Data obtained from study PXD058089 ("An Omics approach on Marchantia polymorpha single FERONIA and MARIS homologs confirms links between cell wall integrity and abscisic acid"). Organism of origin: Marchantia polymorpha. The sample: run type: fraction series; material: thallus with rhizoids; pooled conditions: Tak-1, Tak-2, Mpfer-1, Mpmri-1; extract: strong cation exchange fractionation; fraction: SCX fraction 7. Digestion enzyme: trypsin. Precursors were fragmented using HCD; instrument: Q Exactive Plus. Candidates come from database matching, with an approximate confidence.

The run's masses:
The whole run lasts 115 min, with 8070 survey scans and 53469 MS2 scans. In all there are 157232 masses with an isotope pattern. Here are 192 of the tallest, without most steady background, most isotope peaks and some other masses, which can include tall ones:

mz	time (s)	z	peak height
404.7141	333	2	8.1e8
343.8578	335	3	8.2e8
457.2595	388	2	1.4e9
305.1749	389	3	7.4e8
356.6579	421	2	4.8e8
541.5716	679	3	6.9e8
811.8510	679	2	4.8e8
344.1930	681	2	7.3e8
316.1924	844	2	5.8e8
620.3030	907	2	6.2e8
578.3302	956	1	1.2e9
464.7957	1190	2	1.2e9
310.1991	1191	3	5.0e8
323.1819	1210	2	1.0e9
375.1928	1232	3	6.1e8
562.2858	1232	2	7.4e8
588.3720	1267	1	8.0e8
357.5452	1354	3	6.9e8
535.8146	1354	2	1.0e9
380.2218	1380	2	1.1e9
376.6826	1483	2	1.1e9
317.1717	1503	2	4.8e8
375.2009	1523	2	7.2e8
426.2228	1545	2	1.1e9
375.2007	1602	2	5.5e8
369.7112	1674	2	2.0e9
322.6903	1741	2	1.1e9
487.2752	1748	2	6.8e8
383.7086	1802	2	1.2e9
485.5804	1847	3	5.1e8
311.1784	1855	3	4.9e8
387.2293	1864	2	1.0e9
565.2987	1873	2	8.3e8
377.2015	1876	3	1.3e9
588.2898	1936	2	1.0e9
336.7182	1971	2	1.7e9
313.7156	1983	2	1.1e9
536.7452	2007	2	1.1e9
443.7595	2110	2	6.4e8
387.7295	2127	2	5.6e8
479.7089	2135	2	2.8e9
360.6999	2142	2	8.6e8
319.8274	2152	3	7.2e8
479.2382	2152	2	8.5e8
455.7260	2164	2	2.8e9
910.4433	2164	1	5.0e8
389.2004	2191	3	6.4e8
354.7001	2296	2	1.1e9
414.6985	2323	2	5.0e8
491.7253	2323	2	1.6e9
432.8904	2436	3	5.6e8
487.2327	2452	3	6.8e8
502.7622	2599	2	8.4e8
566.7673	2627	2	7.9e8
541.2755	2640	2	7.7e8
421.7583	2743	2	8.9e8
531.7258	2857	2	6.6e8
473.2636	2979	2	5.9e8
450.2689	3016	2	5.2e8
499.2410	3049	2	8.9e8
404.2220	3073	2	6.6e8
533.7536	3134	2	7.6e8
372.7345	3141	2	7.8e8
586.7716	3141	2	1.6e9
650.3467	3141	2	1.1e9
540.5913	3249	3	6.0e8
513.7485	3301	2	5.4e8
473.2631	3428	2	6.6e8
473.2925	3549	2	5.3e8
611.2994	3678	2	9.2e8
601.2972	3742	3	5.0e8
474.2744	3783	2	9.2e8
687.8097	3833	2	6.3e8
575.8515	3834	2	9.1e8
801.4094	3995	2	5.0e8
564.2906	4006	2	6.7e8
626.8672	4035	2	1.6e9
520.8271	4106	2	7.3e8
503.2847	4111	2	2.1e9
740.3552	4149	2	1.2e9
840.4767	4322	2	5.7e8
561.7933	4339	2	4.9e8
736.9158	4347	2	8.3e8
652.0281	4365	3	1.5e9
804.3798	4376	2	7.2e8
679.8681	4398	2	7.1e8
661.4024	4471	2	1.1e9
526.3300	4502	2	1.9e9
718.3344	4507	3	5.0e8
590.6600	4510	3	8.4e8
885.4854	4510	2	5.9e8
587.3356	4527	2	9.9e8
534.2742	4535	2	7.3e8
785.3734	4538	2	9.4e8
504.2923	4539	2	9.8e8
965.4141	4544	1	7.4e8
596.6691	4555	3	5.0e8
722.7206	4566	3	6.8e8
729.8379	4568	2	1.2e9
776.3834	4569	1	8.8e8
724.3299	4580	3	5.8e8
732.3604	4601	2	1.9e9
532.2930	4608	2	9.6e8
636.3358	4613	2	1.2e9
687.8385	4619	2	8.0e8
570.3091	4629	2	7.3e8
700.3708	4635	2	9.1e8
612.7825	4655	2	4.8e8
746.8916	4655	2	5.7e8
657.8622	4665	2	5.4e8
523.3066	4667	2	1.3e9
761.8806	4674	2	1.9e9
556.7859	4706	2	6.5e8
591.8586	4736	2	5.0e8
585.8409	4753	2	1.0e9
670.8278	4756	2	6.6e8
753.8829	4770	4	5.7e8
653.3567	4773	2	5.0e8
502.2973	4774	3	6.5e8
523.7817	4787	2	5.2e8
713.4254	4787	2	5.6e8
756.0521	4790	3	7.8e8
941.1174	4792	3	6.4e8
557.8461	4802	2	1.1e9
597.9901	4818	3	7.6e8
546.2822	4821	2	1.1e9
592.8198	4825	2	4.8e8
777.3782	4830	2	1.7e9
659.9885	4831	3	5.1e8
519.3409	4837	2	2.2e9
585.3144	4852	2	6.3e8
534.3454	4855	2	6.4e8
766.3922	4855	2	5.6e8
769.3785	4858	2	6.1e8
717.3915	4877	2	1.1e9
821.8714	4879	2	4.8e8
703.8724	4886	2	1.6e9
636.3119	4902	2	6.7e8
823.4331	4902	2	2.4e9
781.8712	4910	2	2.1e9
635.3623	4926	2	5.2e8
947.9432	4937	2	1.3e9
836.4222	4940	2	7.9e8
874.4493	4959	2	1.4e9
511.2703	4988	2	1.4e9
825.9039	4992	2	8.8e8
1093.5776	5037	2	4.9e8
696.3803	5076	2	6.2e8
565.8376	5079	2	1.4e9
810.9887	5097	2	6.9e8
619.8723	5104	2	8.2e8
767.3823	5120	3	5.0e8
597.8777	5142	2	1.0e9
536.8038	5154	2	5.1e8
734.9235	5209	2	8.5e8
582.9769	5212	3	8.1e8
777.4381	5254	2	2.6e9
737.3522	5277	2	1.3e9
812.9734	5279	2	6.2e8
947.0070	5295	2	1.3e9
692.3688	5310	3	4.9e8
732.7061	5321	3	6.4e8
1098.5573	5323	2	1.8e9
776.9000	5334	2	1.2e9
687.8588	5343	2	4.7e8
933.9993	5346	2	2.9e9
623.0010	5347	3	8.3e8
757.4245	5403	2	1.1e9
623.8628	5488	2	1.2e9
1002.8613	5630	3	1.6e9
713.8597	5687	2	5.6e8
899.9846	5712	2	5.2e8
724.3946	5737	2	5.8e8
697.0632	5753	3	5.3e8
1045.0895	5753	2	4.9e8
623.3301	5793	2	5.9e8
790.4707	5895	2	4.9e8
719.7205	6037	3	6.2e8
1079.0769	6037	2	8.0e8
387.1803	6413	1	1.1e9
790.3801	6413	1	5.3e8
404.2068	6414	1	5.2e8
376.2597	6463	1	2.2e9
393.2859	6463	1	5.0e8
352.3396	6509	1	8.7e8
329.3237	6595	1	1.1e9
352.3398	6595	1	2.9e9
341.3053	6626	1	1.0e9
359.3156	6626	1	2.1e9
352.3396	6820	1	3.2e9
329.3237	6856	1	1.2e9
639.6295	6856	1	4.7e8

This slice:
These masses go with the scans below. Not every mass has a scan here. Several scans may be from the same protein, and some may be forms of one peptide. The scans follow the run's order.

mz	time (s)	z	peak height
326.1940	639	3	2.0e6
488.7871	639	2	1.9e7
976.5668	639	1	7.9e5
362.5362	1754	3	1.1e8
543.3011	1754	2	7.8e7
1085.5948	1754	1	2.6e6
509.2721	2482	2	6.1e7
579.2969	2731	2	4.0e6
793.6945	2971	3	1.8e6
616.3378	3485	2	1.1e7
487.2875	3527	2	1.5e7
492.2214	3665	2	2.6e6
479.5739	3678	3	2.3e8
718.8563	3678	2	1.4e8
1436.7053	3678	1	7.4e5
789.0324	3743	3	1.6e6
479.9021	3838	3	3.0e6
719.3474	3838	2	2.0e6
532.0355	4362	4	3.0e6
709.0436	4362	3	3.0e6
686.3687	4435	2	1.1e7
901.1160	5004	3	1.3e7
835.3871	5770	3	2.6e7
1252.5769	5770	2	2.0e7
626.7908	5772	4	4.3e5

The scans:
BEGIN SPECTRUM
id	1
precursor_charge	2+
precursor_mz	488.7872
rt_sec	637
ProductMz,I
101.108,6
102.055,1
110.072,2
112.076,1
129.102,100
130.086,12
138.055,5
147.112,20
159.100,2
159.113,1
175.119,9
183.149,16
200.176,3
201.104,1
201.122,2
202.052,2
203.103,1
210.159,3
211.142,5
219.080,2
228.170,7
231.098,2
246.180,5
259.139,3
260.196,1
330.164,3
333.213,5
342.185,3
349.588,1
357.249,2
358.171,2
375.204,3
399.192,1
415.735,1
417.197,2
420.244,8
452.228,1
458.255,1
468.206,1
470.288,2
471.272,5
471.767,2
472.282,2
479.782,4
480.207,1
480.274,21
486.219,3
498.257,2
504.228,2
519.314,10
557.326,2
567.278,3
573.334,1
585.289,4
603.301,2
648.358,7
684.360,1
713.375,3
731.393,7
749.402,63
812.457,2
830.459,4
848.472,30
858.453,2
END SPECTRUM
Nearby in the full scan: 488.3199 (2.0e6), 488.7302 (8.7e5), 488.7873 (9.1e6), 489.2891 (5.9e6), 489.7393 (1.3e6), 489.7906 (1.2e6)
Interpretation: KVTEVSSVK
Match confidence: confident, 99%
Source protein: Dirigent protein (AXG93_4831s1510, A0A176W8P4)
Labelled peaks: y1-H2O at 129.10; y7 at 749.40; y8 at 848.47; prec-NH3^2 at 480.27; y1 at 147.11; y1-NH3 at 130.09; y5 at 519.31; y4 at 420.24; b2 at 228.17; y6 at 648.36; b7 at 731.39; a1 at 101.11; y3 at 333.21; b2-NH3 at 211.14; y2 at 246.18; b8 at 830.46; prec-H2O^2 at 479.78; b2-H2O at 210.16; b7-H2O at 713.38; a2 at 200.18; y7^2 at 375.20; int. VTE at 330.16; int. TE at 231.10; b8-H2O at 812.46; b5 at 557.33; int. VT at 201.12; int. TEVS at 417.20; b4 at 458.26; Imm-E at 102.06; int. TE-CO at 203.10; b8^2 at 415.74

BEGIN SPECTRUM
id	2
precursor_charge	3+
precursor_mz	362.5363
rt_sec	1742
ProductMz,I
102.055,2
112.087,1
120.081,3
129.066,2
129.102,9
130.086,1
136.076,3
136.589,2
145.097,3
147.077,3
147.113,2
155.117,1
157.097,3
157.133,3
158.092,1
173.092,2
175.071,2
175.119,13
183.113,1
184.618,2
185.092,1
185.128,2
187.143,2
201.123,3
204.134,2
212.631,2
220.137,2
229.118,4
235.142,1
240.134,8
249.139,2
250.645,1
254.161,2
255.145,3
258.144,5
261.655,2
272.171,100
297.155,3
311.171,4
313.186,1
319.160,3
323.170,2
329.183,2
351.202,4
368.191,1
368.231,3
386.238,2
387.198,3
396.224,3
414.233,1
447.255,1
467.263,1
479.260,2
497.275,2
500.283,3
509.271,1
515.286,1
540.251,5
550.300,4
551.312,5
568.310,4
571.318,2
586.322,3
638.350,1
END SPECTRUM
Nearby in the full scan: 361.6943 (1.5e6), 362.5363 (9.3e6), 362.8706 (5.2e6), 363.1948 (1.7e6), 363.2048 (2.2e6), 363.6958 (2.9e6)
Interpretation: EKGVTALDPR
Match confidence: confident, 99%
Source protein: Phosphoribulokinase (AXG93_4225s1160, A0A176WTE0)
Labelled peaks: y2 at 272.17; y1 at 175.12; int. GV-CO at 129.10; b2-H2O at 240.13; b2 at 258.14; b6-H2O at 568.31; int. LD at 229.12; int. GV at 157.10; int. AL-CO at 157.13; b6 at 586.32; y3 at 387.20; y2-NH3 at 255.15; b4-H2O at 396.22; int. TA-CO at 145.10; y4 at 500.28; int. VT at 201.12; b3-H2O at 297.16; b5-H2O at 497.28; y5 at 571.32; int. GVTA at 329.18; a1 at 102.06; b5-H2O^2 at 249.14; int. TA at 173.09; y2^2 at 136.59; int. AL at 185.13; y2-H2O at 254.16; a4 at 386.24; y4^2 at 250.65; Imm-R-NH3 at 112.09; y1-NH3 at 158.09; int. VT-H2O at 183.11; b4 at 414.23; b5 at 515.29

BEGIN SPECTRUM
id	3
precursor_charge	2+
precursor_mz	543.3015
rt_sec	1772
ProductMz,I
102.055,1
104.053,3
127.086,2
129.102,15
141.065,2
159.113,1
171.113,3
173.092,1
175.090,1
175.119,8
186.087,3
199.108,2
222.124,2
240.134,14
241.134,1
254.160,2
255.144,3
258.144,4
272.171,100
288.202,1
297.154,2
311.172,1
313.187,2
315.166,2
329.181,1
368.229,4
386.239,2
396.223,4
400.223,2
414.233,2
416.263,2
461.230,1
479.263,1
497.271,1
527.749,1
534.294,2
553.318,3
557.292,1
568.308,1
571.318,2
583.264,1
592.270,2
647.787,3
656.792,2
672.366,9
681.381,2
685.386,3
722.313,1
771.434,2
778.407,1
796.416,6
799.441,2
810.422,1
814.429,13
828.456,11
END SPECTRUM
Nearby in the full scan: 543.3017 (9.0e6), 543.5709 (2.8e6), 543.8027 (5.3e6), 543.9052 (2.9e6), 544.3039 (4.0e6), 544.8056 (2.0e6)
The same neutral mass as scan 2, in a different charge state and at about the same time. The peaks in common include that scan's b2, b4, y1, y2 and y5.
Interpretation: EKGVTALDPR
Match confidence: confident, 99%
Source protein: Phosphoribulokinase (AXG93_4225s1160, A0A176WTE0)
Labelled peaks: y2 at 272.17; b2-H2O at 240.13; b8 at 814.43; y8 at 828.46; y6 at 672.37; y1 at 175.12; b8-H2O at 796.42; b2 at 258.14; b4-H2O at 396.22; y2-NH3 at 255.14; y5 at 571.32; b4 at 414.23; b3 at 315.17; a4 at 386.24; b3-H2O at 297.15; y2-H2O at 254.16; prec-H2O^2 at 534.29; y7 at 771.43; b5-H2O at 497.27; int. GVTA at 329.18; b6-H2O at 568.31; a1 at 102.06; int. TA at 173.09

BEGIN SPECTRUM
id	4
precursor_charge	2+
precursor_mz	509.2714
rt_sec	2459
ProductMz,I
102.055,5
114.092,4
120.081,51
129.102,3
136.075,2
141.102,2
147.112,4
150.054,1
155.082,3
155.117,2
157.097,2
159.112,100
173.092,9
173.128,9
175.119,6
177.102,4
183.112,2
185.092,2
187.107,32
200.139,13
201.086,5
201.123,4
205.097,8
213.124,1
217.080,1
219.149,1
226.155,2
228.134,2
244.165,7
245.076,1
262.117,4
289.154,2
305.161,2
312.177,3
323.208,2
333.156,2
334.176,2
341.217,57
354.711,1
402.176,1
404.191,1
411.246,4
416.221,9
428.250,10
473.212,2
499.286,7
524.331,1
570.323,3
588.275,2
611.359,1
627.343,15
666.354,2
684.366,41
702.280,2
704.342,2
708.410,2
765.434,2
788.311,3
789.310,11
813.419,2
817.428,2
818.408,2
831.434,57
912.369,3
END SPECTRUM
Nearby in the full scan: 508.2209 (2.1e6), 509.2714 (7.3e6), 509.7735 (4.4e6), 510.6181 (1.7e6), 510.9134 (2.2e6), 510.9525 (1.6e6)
Interpretation: SVFGGAASPPK
Match confidence: confident, 99%
Source protein: Phosphoribulokinase (AXG93_4225s1160, A0A176WTE0)
Labelled peaks: a2 at 159.11; y9 at 831.43; y3 at 341.22; Imm-F at 120.08; y8 at 684.37; b2 at 187.11; y7 at 627.34; y4 at 428.25; y9^2 at 416.22; int. FG at 205.10; y2 at 244.17; y5 at 499.29; int. FGG at 262.12; int. FG-CO at 177.10; y1 at 147.11; y6 at 570.32; y1-H2O at 129.10; int. FGGA at 333.16; b3 at 334.18; y9-H2O at 813.42; y3-H2O at 323.21; int. SP-CO at 157.10; y8-H2O at 666.35; int. SP at 185.09; y2-H2O at 226.16

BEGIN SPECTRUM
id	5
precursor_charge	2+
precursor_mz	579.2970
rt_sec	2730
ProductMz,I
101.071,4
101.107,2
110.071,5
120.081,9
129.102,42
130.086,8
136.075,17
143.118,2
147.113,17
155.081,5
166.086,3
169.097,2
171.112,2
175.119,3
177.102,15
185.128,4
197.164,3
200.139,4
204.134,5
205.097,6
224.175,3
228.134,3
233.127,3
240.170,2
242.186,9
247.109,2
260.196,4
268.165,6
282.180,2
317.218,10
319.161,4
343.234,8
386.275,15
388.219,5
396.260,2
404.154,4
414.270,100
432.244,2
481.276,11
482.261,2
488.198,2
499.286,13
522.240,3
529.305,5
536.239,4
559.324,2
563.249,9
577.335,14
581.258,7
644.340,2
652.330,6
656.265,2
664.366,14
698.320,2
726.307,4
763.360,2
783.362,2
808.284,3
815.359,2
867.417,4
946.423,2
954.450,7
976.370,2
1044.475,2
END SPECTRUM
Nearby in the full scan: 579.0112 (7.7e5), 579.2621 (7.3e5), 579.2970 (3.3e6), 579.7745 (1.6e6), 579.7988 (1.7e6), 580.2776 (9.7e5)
Interpretation: KLTC[Trioxidation]SYPGIK
Match confidence: fairly confident, 90%
Source protein: Phosphoribulokinase (AXG93_4225s1160, A0A176WTE0)
Labelled peaks: y4 at 414.27; y1-H2O at 129.10; Imm-Y at 136.08; y1 at 147.11; y5 at 577.34; y6 at 664.37; y3 at 317.22; b5-H2O at 563.25; b2 at 242.19; b3 at 343.23; y1-NH3 at 130.09; b5 at 581.26; int. PGI at 268.17; int. PG at 155.08; y2 at 260.20; b6-H2O at 726.31; b2-H2O at 224.18; a1 at 101.11; y7 at 815.36; int. GI-CO at 143.12; y4-H2O at 396.26; int. GI at 171.11

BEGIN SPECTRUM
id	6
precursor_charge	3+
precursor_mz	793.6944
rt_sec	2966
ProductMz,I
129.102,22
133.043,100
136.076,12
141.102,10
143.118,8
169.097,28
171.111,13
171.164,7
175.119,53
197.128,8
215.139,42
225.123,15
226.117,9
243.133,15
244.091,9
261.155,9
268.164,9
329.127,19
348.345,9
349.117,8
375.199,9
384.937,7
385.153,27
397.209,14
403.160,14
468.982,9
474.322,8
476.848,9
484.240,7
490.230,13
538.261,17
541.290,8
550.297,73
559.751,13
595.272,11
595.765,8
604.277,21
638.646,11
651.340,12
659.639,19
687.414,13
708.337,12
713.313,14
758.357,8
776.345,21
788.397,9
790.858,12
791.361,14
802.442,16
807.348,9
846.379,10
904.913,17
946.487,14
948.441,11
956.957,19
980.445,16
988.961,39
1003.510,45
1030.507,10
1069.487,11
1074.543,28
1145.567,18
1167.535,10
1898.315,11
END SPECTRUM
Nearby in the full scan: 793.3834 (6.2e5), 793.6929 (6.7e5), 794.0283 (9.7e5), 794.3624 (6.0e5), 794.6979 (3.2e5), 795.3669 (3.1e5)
Interpretation: ELC[Carbamidomethyl]PAVESTM[Oxidation]NTGQGHIYNNK
Match confidence: confident, 99%
Source protein: Dirigent protein (AXG93_4831s1510, A0A176W8P4)
Labelled peaks: Imm-C(cam) at 133.04; a2 at 215.14; y18^2 at 988.96; b3-H2O at 385.15; y1-H2O at 129.10; y18-CH4SO^2 at 956.96; y18^3 at 659.64; int. C[Carbamidomethyl]PA at 329.13; y16^2 at 904.91; y4 at 538.26; y18-NH3^2 at 980.45; b2-H2O at 225.12; b2 at 243.13; b3 at 403.16; int. PAVE at 397.21; y14^2 13C at 791.36; y5 at 651.34; y14^2 at 790.86; Imm-Y at 136.08; y15-H2O^2 at 846.38; y9 at 1030.51; int. PAV at 268.16; y3 at 375.20; y2 at 261.16; y6 at 788.40; int. PAVES at 484.24

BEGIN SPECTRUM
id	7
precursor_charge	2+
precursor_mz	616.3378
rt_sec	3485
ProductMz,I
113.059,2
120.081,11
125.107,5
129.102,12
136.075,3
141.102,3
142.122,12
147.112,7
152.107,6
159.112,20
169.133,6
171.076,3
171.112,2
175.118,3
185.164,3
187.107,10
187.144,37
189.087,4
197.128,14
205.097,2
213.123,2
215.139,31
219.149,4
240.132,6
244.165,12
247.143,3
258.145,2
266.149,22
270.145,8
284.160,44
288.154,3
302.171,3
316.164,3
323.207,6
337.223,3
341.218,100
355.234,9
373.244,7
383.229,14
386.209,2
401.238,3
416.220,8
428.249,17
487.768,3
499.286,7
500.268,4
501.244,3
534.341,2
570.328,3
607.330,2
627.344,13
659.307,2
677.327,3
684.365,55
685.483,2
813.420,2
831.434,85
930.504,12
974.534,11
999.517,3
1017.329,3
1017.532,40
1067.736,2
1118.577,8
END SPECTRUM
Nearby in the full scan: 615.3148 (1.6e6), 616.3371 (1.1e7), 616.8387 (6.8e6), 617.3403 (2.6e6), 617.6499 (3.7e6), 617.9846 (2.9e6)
Against scan 4, the neutral mass is about 214.13 Da heavier. Shared peaks include that scan's y3, y4, y5, y6, y7, y8, y9 and y9^2. Shifted by that mass: scan 4's b2 to 401.24 (b4 here).
Interpretation: LTSVFGGAASPPK
Match confidence: confident, 99%
Source protein: Phosphoribulokinase (AXG93_4225s1160, A0A176WTE0)
Labelled peaks: y3 at 341.22; y9 at 831.43; y8 at 684.37; b3-H2O at 284.16; y11 at 1017.53; a2 at 187.14; b2 at 215.14; int. SV-CO at 159.11; y4 at 428.25; b2-H2O at 197.13; b4-H2O at 383.23; y7 at 627.34; y2 at 244.17; y10 at 930.50; y1-H2O at 129.10; Imm-F at 120.08; int. SV at 187.11; y9^2 at 416.22; int. TSV-H2O at 270.15; y12 at 1118.58; y5 at 499.29; y1 at 147.11; a4 at 373.24; y3-H2O at 323.21; int. TS at 189.09; y11-H2O^2 at 500.27; int. VF-CO at 219.15; int. TSV at 288.15; b3 at 302.17; y11-H2O at 999.52; y6 at 570.33; int. TS-H2O at 171.08; b4 at 401.24; int. VF at 247.14; y9-H2O at 813.42; prec-H2O^2 at 607.33; int. FG at 205.10

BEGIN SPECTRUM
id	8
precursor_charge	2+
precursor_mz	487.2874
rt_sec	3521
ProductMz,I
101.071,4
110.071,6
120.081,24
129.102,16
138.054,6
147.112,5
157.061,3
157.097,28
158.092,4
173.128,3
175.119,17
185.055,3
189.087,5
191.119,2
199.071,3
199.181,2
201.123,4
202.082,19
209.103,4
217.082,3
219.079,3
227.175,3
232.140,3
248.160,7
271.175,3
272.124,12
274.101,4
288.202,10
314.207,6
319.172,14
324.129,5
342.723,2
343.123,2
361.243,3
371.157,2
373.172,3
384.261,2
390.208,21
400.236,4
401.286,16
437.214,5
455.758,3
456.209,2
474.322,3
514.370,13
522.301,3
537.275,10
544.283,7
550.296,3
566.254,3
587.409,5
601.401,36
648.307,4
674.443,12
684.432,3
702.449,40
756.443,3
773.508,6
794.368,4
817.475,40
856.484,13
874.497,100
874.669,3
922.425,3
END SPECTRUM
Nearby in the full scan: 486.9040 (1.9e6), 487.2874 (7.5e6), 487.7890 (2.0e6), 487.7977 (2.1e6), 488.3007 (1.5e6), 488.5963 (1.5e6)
Interpretation: VGDTSLILR
Match confidence: confident, 99%
Source protein: Dirigent protein (AXG93_4831s1510, A0A176W8P4)
Labelled peaks: y8 at 874.50; y7 at 817.48; y6 at 702.45; y5 at 601.40; b2 at 157.10; y1 at 175.12; a2 at 129.10; y3 at 401.29; y8-H2O at 856.48; y4 at 514.37; b3 at 272.12; y2 at 288.20; int. SLI at 314.21; int. TS at 189.09; int. GDT at 274.10; y7-H2O^2 at 400.24; int. SL at 201.12; y1-NH3 at 158.09; int. LI at 227.18; int. SL-CO at 173.13; b4 at 373.17; int. DT at 217.08; int. DT-H2O at 199.07; y2-NH3 at 271.18; y6-H2O at 684.43; int. LI-CO at 199.18; y6-H2O^2 at 342.72; y3-NH3 at 384.26
Looks chimeric with: LDAHLEDQFASGR, charge 3, m/z 486.90; its peaks: y2 at 232.14; y3 at 319.17; y4 at 390.21; b4 at 437.21; y5 at 537.28; b5 at 550.30; b7 at 794.37; b8 at 922.43

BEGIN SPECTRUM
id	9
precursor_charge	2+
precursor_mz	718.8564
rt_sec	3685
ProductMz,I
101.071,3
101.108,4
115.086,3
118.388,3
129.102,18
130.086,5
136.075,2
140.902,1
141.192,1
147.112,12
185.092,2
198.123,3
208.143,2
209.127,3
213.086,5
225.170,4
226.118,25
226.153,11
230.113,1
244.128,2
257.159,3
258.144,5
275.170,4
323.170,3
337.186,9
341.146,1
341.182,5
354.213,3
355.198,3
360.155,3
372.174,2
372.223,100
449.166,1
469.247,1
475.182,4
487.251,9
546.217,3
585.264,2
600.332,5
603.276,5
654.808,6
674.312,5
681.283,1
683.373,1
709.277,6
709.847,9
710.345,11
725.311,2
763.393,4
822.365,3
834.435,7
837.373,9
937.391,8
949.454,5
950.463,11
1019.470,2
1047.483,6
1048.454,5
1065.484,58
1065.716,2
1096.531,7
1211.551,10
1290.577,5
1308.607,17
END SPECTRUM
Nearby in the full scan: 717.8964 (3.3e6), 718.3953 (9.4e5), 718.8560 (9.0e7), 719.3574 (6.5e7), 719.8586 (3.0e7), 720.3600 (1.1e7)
Interpretation: KPDFDAYIDPQK
Match confidence: confident, 99%
Source protein: Phosphoribulokinase (AXG93_4225s1160, A0A176WTE0)
Labelled peaks: y3 at 372.22; b9 at 1065.48; int. PQ at 226.12; y1-H2O at 129.10; y11 at 1308.61; y1 at 147.11; prec-NH3^2 at 710.35; b2 at 226.15; b8 at 950.46; y10 at 1211.55; prec-H2O^2 at 709.85; y4 at 487.25; b7 at 837.37; y7 at 834.44; y9 at 1096.53; b9-H2O at 1047.48; int. PDFDAY at 709.28; y11^2 at 654.81; int. PD at 213.09; y1-NH3 at 130.09; b5 at 603.28; y2-NH3 at 258.14; y8 at 949.45; b11 at 1290.58; b9-NH3 at 1048.45; b3 at 341.18; y5 at 600.33; b6 at 674.31; int. PDFD at 475.18; y2 at 275.17; a1 at 101.11; y6 at 763.39; y2-H2O at 257.16; int. PDF at 360.16; b3-H2O at 323.17; y3-NH3 at 355.20; y3-H2O at 354.21; int. PDFDA at 546.22; int. PQ-CO at 198.12; b2-NH3 at 209.13; Imm-Q at 101.07; Imm-Y at 136.08; int. PD-CO at 185.09; b5-H2O at 585.26; b2-H2O at 208.14; int. DFDA at 449.17; int. DPQ at 341.15

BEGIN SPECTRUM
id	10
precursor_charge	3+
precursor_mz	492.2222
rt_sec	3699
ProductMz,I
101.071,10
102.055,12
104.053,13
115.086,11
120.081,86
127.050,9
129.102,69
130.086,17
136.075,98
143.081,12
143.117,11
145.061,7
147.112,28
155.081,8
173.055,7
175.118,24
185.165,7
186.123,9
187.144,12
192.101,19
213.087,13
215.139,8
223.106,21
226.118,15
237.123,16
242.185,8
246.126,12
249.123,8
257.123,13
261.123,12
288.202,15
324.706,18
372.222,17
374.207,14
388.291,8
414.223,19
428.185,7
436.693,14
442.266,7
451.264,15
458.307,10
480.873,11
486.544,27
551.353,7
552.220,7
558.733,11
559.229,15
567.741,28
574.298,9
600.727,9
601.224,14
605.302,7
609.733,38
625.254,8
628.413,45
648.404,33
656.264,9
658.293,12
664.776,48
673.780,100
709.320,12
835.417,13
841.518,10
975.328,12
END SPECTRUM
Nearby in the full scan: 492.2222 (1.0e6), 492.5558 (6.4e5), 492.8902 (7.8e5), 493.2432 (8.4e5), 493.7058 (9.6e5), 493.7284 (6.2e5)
Compared with scan 9, this peptide measures about 37.95 Da heavier. Recurring here: scan 9's y1 and y3. Shifted by that mass, divided by the ion's charge: that scan's y11^2 to 673.78.
Interpretation: KPDFDAYIDPQK with a calcium ion in place of two protons (+37.947 Da); the site is not settled
Match confidence: fairly confident, 90%
Source protein: Phosphoribulokinase (AXG93_4225s1160, A0A176WTE0)
Labelled peaks: y11^2 at 673.78; Imm-Y at 136.08; Imm-F at 120.08; y1-H2O at 129.10; b11^2 at 664.78; y1 at 147.11; y9^2 at 567.74; prec-NH3^3 at 486.54; y1-NH3 at 130.09; y3 at 372.22; y9-NH3^2 at 559.23; int. PQ at 226.12; y7^2 at 436.69; int. PD at 213.09; y9-H2O^2 at 558.73; Imm-Q at 101.07; b11-NH3^2 at 656.26; y10^2 at 625.25; b9^2 at 552.22

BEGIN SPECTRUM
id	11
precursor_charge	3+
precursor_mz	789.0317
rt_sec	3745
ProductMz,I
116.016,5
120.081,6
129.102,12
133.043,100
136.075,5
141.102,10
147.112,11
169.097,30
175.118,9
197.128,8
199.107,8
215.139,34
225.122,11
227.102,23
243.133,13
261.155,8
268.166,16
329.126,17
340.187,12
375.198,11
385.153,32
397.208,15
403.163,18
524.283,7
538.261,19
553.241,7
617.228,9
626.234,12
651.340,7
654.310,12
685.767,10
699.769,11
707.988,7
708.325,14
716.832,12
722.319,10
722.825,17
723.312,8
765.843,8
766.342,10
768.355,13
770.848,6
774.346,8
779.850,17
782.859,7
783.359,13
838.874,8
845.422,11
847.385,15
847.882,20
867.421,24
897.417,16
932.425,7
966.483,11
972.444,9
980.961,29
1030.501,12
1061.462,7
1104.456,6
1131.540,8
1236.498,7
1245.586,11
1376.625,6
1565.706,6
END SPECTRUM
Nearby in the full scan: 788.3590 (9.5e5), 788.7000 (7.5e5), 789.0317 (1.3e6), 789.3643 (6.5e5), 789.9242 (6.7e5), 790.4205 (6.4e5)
Interpretation: ELC[Carbamidomethyl]PAVESTMNTGQGHIYNNK picked at isotope +2
Match confidence: confident, 99%
Source protein: Dirigent protein (AXG93_4831s1510, A0A176W8P4)
Labelled peaks: Imm-C(cam) at 133.04; a2 at 215.14; b3-H2O at 385.15; y18^2 at 980.96; y15^2 13C at 847.88; y4 at 538.26; b3 at 403.16; int. C[Carbamidomethyl]PA at 329.13; int. PAV at 268.17; y15^2 at 847.39; int. PAVE at 397.21; b2 at 243.13; y14^2 13C at 783.36; y9 at 1030.50; y1-H2O at 129.10; y18^3 at 654.31; b2-H2O at 225.12; y7 at 845.42; y11 at 1245.59; y1 at 147.11; y3 at 375.20; y18-NH3^2 at 972.44; y14-NH3^2 at 774.35; y15-NH3^2 at 838.87; y2 at 261.16; y10 at 1131.54; b5-H2O at 553.24; y14^2 at 782.86; y5 at 651.34; y17^2 at 932.43; y12 at 1376.63; Imm-Y at 136.08

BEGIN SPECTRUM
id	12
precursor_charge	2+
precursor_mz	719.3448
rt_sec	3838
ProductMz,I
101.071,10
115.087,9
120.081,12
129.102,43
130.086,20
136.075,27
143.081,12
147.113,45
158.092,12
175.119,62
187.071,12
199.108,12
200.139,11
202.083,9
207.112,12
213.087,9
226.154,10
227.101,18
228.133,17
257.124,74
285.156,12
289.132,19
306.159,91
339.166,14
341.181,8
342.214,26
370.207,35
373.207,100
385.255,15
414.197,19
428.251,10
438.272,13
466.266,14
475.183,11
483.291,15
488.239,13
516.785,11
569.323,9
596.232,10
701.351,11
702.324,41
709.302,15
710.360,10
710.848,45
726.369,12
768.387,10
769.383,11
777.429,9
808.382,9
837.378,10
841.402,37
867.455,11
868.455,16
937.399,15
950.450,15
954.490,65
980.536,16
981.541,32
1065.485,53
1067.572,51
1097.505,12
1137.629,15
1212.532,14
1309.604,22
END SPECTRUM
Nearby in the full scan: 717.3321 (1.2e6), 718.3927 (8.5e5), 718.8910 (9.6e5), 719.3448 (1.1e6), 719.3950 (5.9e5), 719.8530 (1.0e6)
Against scan 9, the neutral mass is about 0.98 Da heavier. The peaks in common include scan 9's b2, b3, b7, b8, b9 and y1. Shifted by that mass: that scan's y3 to 373.21, y4 to 488.24, y9 to 1097.51, y10 to 1212.53, y11 to 1309.60.
Interpretation: KPDFDAYIDPQ[Deamidated]K
Match confidence: fairly confident, 90%
Source protein: Phosphoribulokinase (AXG93_4225s1160, A0A176WTE0)
Labelled peaks: y3 at 373.21; b9 at 1065.49; y1 at 147.11; prec-NH3^2 at 710.85; y1-H2O at 129.10; Imm-Y at 136.08; y11 at 1309.60; y1-NH3 at 130.09; b8 at 950.45; y10 at 1212.53; y4 at 488.24; Imm-F at 120.08; y9 at 1097.51; int. PDFD at 475.18; b2 at 226.15; b7 at 837.38; b3 at 341.18

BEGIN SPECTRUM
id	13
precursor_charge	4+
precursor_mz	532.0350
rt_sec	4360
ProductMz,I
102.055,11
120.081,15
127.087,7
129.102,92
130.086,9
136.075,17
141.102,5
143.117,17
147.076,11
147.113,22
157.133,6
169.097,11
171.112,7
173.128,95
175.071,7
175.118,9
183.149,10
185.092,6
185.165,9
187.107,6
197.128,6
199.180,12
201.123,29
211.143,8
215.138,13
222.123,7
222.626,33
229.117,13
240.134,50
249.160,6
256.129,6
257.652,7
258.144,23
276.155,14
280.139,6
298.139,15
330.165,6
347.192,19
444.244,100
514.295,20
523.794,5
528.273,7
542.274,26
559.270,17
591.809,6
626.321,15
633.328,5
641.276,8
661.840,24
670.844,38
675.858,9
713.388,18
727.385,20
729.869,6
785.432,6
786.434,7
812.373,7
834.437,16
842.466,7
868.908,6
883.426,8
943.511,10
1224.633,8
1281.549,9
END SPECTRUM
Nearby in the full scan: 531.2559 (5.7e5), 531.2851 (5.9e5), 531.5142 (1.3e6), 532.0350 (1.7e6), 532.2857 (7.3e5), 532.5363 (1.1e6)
Interpretation: SIEKPIYN[Deamidated]HVTGLLDPAEK
Match confidence: fairly confident, 90%
Source protein: Phosphoribulokinase (AXG93_4225s1160, A0A176WTE0)
Labelled peaks: y4 at 444.24; a2 at 173.13; y1-H2O at 129.10; b12^2 at 670.84; y4^2 at 222.63; b2 at 201.12; b9^2 at 542.27; b12-H2O^2 at 661.84; y2-H2O at 258.14; y1 at 147.11; b13^2 at 727.39; y3 at 347.19; Imm-Y at 136.08; int. GL-CO at 143.12; y5 at 559.27; y15^2 at 834.44; int. PAE at 298.14; y2 at 276.16; int. LD at 229.12; Imm-E at 102.06; int. PA at 169.10; y9 at 943.51; int. PI-CO at 183.15; y1-NH3 at 130.09; int. PI at 211.14; y8 at 842.47; int. GL at 171.11; b10^2 at 591.81; y5^2 at 280.14; y7 at 785.43; b3 at 330.17; int. PA-CO at 141.10; b11-H2O^2 at 633.33

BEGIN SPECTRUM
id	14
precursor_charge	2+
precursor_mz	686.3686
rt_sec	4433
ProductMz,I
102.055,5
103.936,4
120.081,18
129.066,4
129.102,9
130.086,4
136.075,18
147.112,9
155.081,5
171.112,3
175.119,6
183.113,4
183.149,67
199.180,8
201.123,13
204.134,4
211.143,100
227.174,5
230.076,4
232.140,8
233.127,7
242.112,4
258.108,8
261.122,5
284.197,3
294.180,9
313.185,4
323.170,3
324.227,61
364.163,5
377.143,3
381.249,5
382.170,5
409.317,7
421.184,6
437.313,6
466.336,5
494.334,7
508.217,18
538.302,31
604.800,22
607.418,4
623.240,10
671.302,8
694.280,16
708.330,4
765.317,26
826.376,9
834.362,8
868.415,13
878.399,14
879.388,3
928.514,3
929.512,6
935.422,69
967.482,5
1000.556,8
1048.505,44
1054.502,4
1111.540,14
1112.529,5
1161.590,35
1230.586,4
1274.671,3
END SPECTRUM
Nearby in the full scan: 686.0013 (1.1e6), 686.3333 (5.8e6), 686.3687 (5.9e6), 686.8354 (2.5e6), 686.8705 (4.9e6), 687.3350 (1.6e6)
Interpretation: PIIIGLAADSGC[Carbamidomethyl]GK
Match confidence: confident, 99%
Source protein: Phosphoribulokinase (AXG93_4225s1160, A0A176WTE0)
Labelled peaks: b2 at 211.14; y10 at 935.42; a2 at 183.15; b3 at 324.23; y11 at 1048.51; y12 at 1161.59; y8 at 765.32; y5 at 508.22; y7 at 694.28; y9 at 878.40; y6 at 623.24; y1 at 147.11; y1-H2O at 129.10; int. II-CO at 199.18; int. AAD at 258.11; a4 at 409.32; b5 at 494.33; b4 at 437.31; y4 at 421.18; int. II at 227.17; y3 at 364.16; a5 at 466.34; y2 at 204.13; y1-NH3 at 130.09; int. GLAA at 313.19; b6 at 607.42; int. IIG at 284.20; int. IG at 171.11; y13 at 1274.67

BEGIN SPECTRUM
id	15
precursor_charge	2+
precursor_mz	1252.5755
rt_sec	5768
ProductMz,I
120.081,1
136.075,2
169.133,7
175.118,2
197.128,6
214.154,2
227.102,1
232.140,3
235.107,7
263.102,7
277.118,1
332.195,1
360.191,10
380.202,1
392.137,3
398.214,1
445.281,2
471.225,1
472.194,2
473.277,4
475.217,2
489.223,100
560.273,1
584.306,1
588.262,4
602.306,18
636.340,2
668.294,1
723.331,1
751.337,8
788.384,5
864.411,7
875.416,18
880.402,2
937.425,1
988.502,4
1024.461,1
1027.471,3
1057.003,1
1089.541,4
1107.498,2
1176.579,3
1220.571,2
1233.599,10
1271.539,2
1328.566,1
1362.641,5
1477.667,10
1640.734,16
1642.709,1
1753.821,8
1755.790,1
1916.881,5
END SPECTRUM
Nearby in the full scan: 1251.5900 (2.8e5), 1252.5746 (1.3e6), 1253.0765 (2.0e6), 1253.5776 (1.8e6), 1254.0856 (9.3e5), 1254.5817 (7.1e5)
Interpretation: DFEPVYLYDEGSTISWIPC[Carbamidomethyl]GR
Match confidence: confident, 99%
Source protein: Phosphoribulokinase (AXG93_4225s1160, A0A176WTE0)
Labelled peaks: y4 at 489.22; y7 at 875.42; y5 at 602.31; y14 at 1640.73; y13 at 1477.67; int. PVY at 360.19; y11 at 1233.60; y15 at 1753.82; a2 at 235.11; int. PV-CO at 169.13; b2 at 263.10; b7 at 864.41; int. PV at 197.13; y6 at 788.38; y12 at 1362.64; y16 at 1916.88; y9 at 1089.54; int. PVYL at 473.28; y8 at 988.50; b5 at 588.26; b8 at 1027.47; y10 at 1176.58; y2 at 232.14; y4-NH3 at 472.19; int. PVYLY at 636.34; y1 at 175.12; Imm-Y at 136.08; b10 at 1271.54; int. EP at 227.10; Imm-F at 120.08; y18^2 at 1057.00; int. FE at 277.12; a5 at 560.27; b11 at 1328.57

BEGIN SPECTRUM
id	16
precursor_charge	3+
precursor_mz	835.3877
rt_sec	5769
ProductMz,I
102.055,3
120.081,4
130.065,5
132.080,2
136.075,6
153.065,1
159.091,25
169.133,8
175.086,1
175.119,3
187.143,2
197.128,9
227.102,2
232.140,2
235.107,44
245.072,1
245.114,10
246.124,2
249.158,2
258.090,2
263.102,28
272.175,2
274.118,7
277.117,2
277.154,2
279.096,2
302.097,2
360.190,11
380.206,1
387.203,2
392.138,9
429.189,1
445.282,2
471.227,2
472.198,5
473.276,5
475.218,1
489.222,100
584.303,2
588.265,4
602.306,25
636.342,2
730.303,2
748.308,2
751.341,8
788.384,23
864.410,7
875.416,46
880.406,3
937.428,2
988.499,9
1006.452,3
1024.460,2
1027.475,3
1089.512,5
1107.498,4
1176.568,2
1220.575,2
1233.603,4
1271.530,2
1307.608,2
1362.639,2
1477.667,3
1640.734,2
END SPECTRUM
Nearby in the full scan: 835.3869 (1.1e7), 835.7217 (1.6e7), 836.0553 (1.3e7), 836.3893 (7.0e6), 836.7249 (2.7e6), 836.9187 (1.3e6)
The same neutral mass as scan 15, in a different charge state and at about the same time. The peaks in common include that scan's y6, y7, y8, y10, y11, y12, y13 and y14.
Interpretation: DFEPVYLYDEGSTISWIPC[Carbamidomethyl]GR
Match confidence: confident, 99%
Source protein: Phosphoribulokinase (AXG93_4225s1160, A0A176WTE0)
Labelled peaks: y4 at 489.22; y7 at 875.42; a2 at 235.11; b2 at 263.10; Imm-W at 159.09; y5 at 602.31; y6 at 788.38; int. PVY at 360.19; y4^2 at 245.11; y8 at 988.50; int. PV at 197.13; int. PV-CO at 169.13; int. SW at 274.12; b7 at 864.41; Imm-Y at 136.08; y4-NH3 at 472.20; int. PVYL at 473.28; b5 at 588.27; Imm-F at 120.08; y11 at 1233.60; b8 at 1027.48; Imm-E at 102.06; y1 at 175.12; y13 at 1477.67; y2 at 232.14; int. YL at 277.15; int. YL-CO at 249.16; y14 at 1640.73; int. PC[Carbamidomethyl] at 258.09; int. ISW at 387.20; int. YD at 279.10; int. EP at 227.10; int. DEG at 302.10; y12 at 1362.64; int. SW-CO at 246.12; int. FE at 277.12; y10 at 1176.57

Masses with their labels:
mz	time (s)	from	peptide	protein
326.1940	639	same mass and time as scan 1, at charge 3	KVTEVSSVK	Dirigent protein (A0A176W8P4)
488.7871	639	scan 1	KVTEVSSVK	Dirigent protein (A0A176W8P4)
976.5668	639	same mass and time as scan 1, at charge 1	KVTEVSSVK	Dirigent protein (A0A176W8P4)
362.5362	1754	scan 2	EKGVTALDPR	Phosphoribulokinase (A0A176WTE0)
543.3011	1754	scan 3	EKGVTALDPR	Phosphoribulokinase (A0A176WTE0)
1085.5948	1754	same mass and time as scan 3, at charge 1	EKGVTALDPR	Phosphoribulokinase (A0A176WTE0)
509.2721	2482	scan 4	SVFGGAASPPK	Phosphoribulokinase (A0A176WTE0)
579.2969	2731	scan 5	KLTC[Trioxidation]SYPGIK	Phosphoribulokinase (A0A176WTE0)
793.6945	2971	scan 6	ELC[Carbamidomethyl]PAVESTM[Oxidation]NTGQGHIYNNK	Dirigent protein (A0A176W8P4)
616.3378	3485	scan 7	LTSVFGGAASPPK	Phosphoribulokinase (A0A176WTE0)
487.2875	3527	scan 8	VGDTSLILR	Dirigent protein (A0A176W8P4)
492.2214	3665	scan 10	KPDFDAYIDPQK + a calcium ion in place of two protons (+37.947 Da) (site open)	Phosphoribulokinase (A0A176WTE0)
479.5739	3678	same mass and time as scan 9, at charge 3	KPDFDAYIDPQK	Phosphoribulokinase (A0A176WTE0)
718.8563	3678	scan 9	KPDFDAYIDPQK	Phosphoribulokinase (A0A176WTE0)
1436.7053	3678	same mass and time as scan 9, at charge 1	KPDFDAYIDPQK	Phosphoribulokinase (A0A176WTE0)
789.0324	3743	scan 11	ELC[Carbamidomethyl]PAVESTMNTGQGHIYNNK picked at isotope +2	Dirigent protein (A0A176W8P4)
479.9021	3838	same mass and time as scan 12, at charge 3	KPDFDAYIDPQ[Deamidated]K	Phosphoribulokinase (A0A176WTE0)
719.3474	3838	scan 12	KPDFDAYIDPQ[Deamidated]K	Phosphoribulokinase (A0A176WTE0)
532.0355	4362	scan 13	SIEKPIYN[Deamidated]HVTGLLDPAEK	Phosphoribulokinase (A0A176WTE0)
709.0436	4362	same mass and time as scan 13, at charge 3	SIEKPIYN[Deamidated]HVTGLLDPAEK	Phosphoribulokinase (A0A176WTE0)
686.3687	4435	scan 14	PIIIGLAADSGC[Carbamidomethyl]GK	Phosphoribulokinase (A0A176WTE0)
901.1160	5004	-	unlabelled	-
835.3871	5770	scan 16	DFEPVYLYDEGSTISWIPC[Carbamidomethyl]GR	Phosphoribulokinase (A0A176WTE0)
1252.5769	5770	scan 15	DFEPVYLYDEGSTISWIPC[Carbamidomethyl]GR	Phosphoribulokinase (A0A176WTE0)
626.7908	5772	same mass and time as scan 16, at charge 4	DFEPVYLYDEGSTISWIPC[Carbamidomethyl]GR	Phosphoribulokinase (A0A176WTE0)

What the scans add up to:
- Scans 1, 6, 8 and 11: 3 peptides of Dirigent protein (AXG93_4831s1510, A0A176W8P4). These scans cover residues 52-72 and 98-115 of its 177 residues.
- Scans 2, 3, 4, 5, 7, 9, 10, 12, 13, 14, 15 and 16: 8 peptides of Phosphoribulokinase (AXG93_4225s1160, A0A176WTE0). These scans cover residues 92-105, 112-124, 156-165, 184-202, 266-277 and 313-343 of its 437 residues.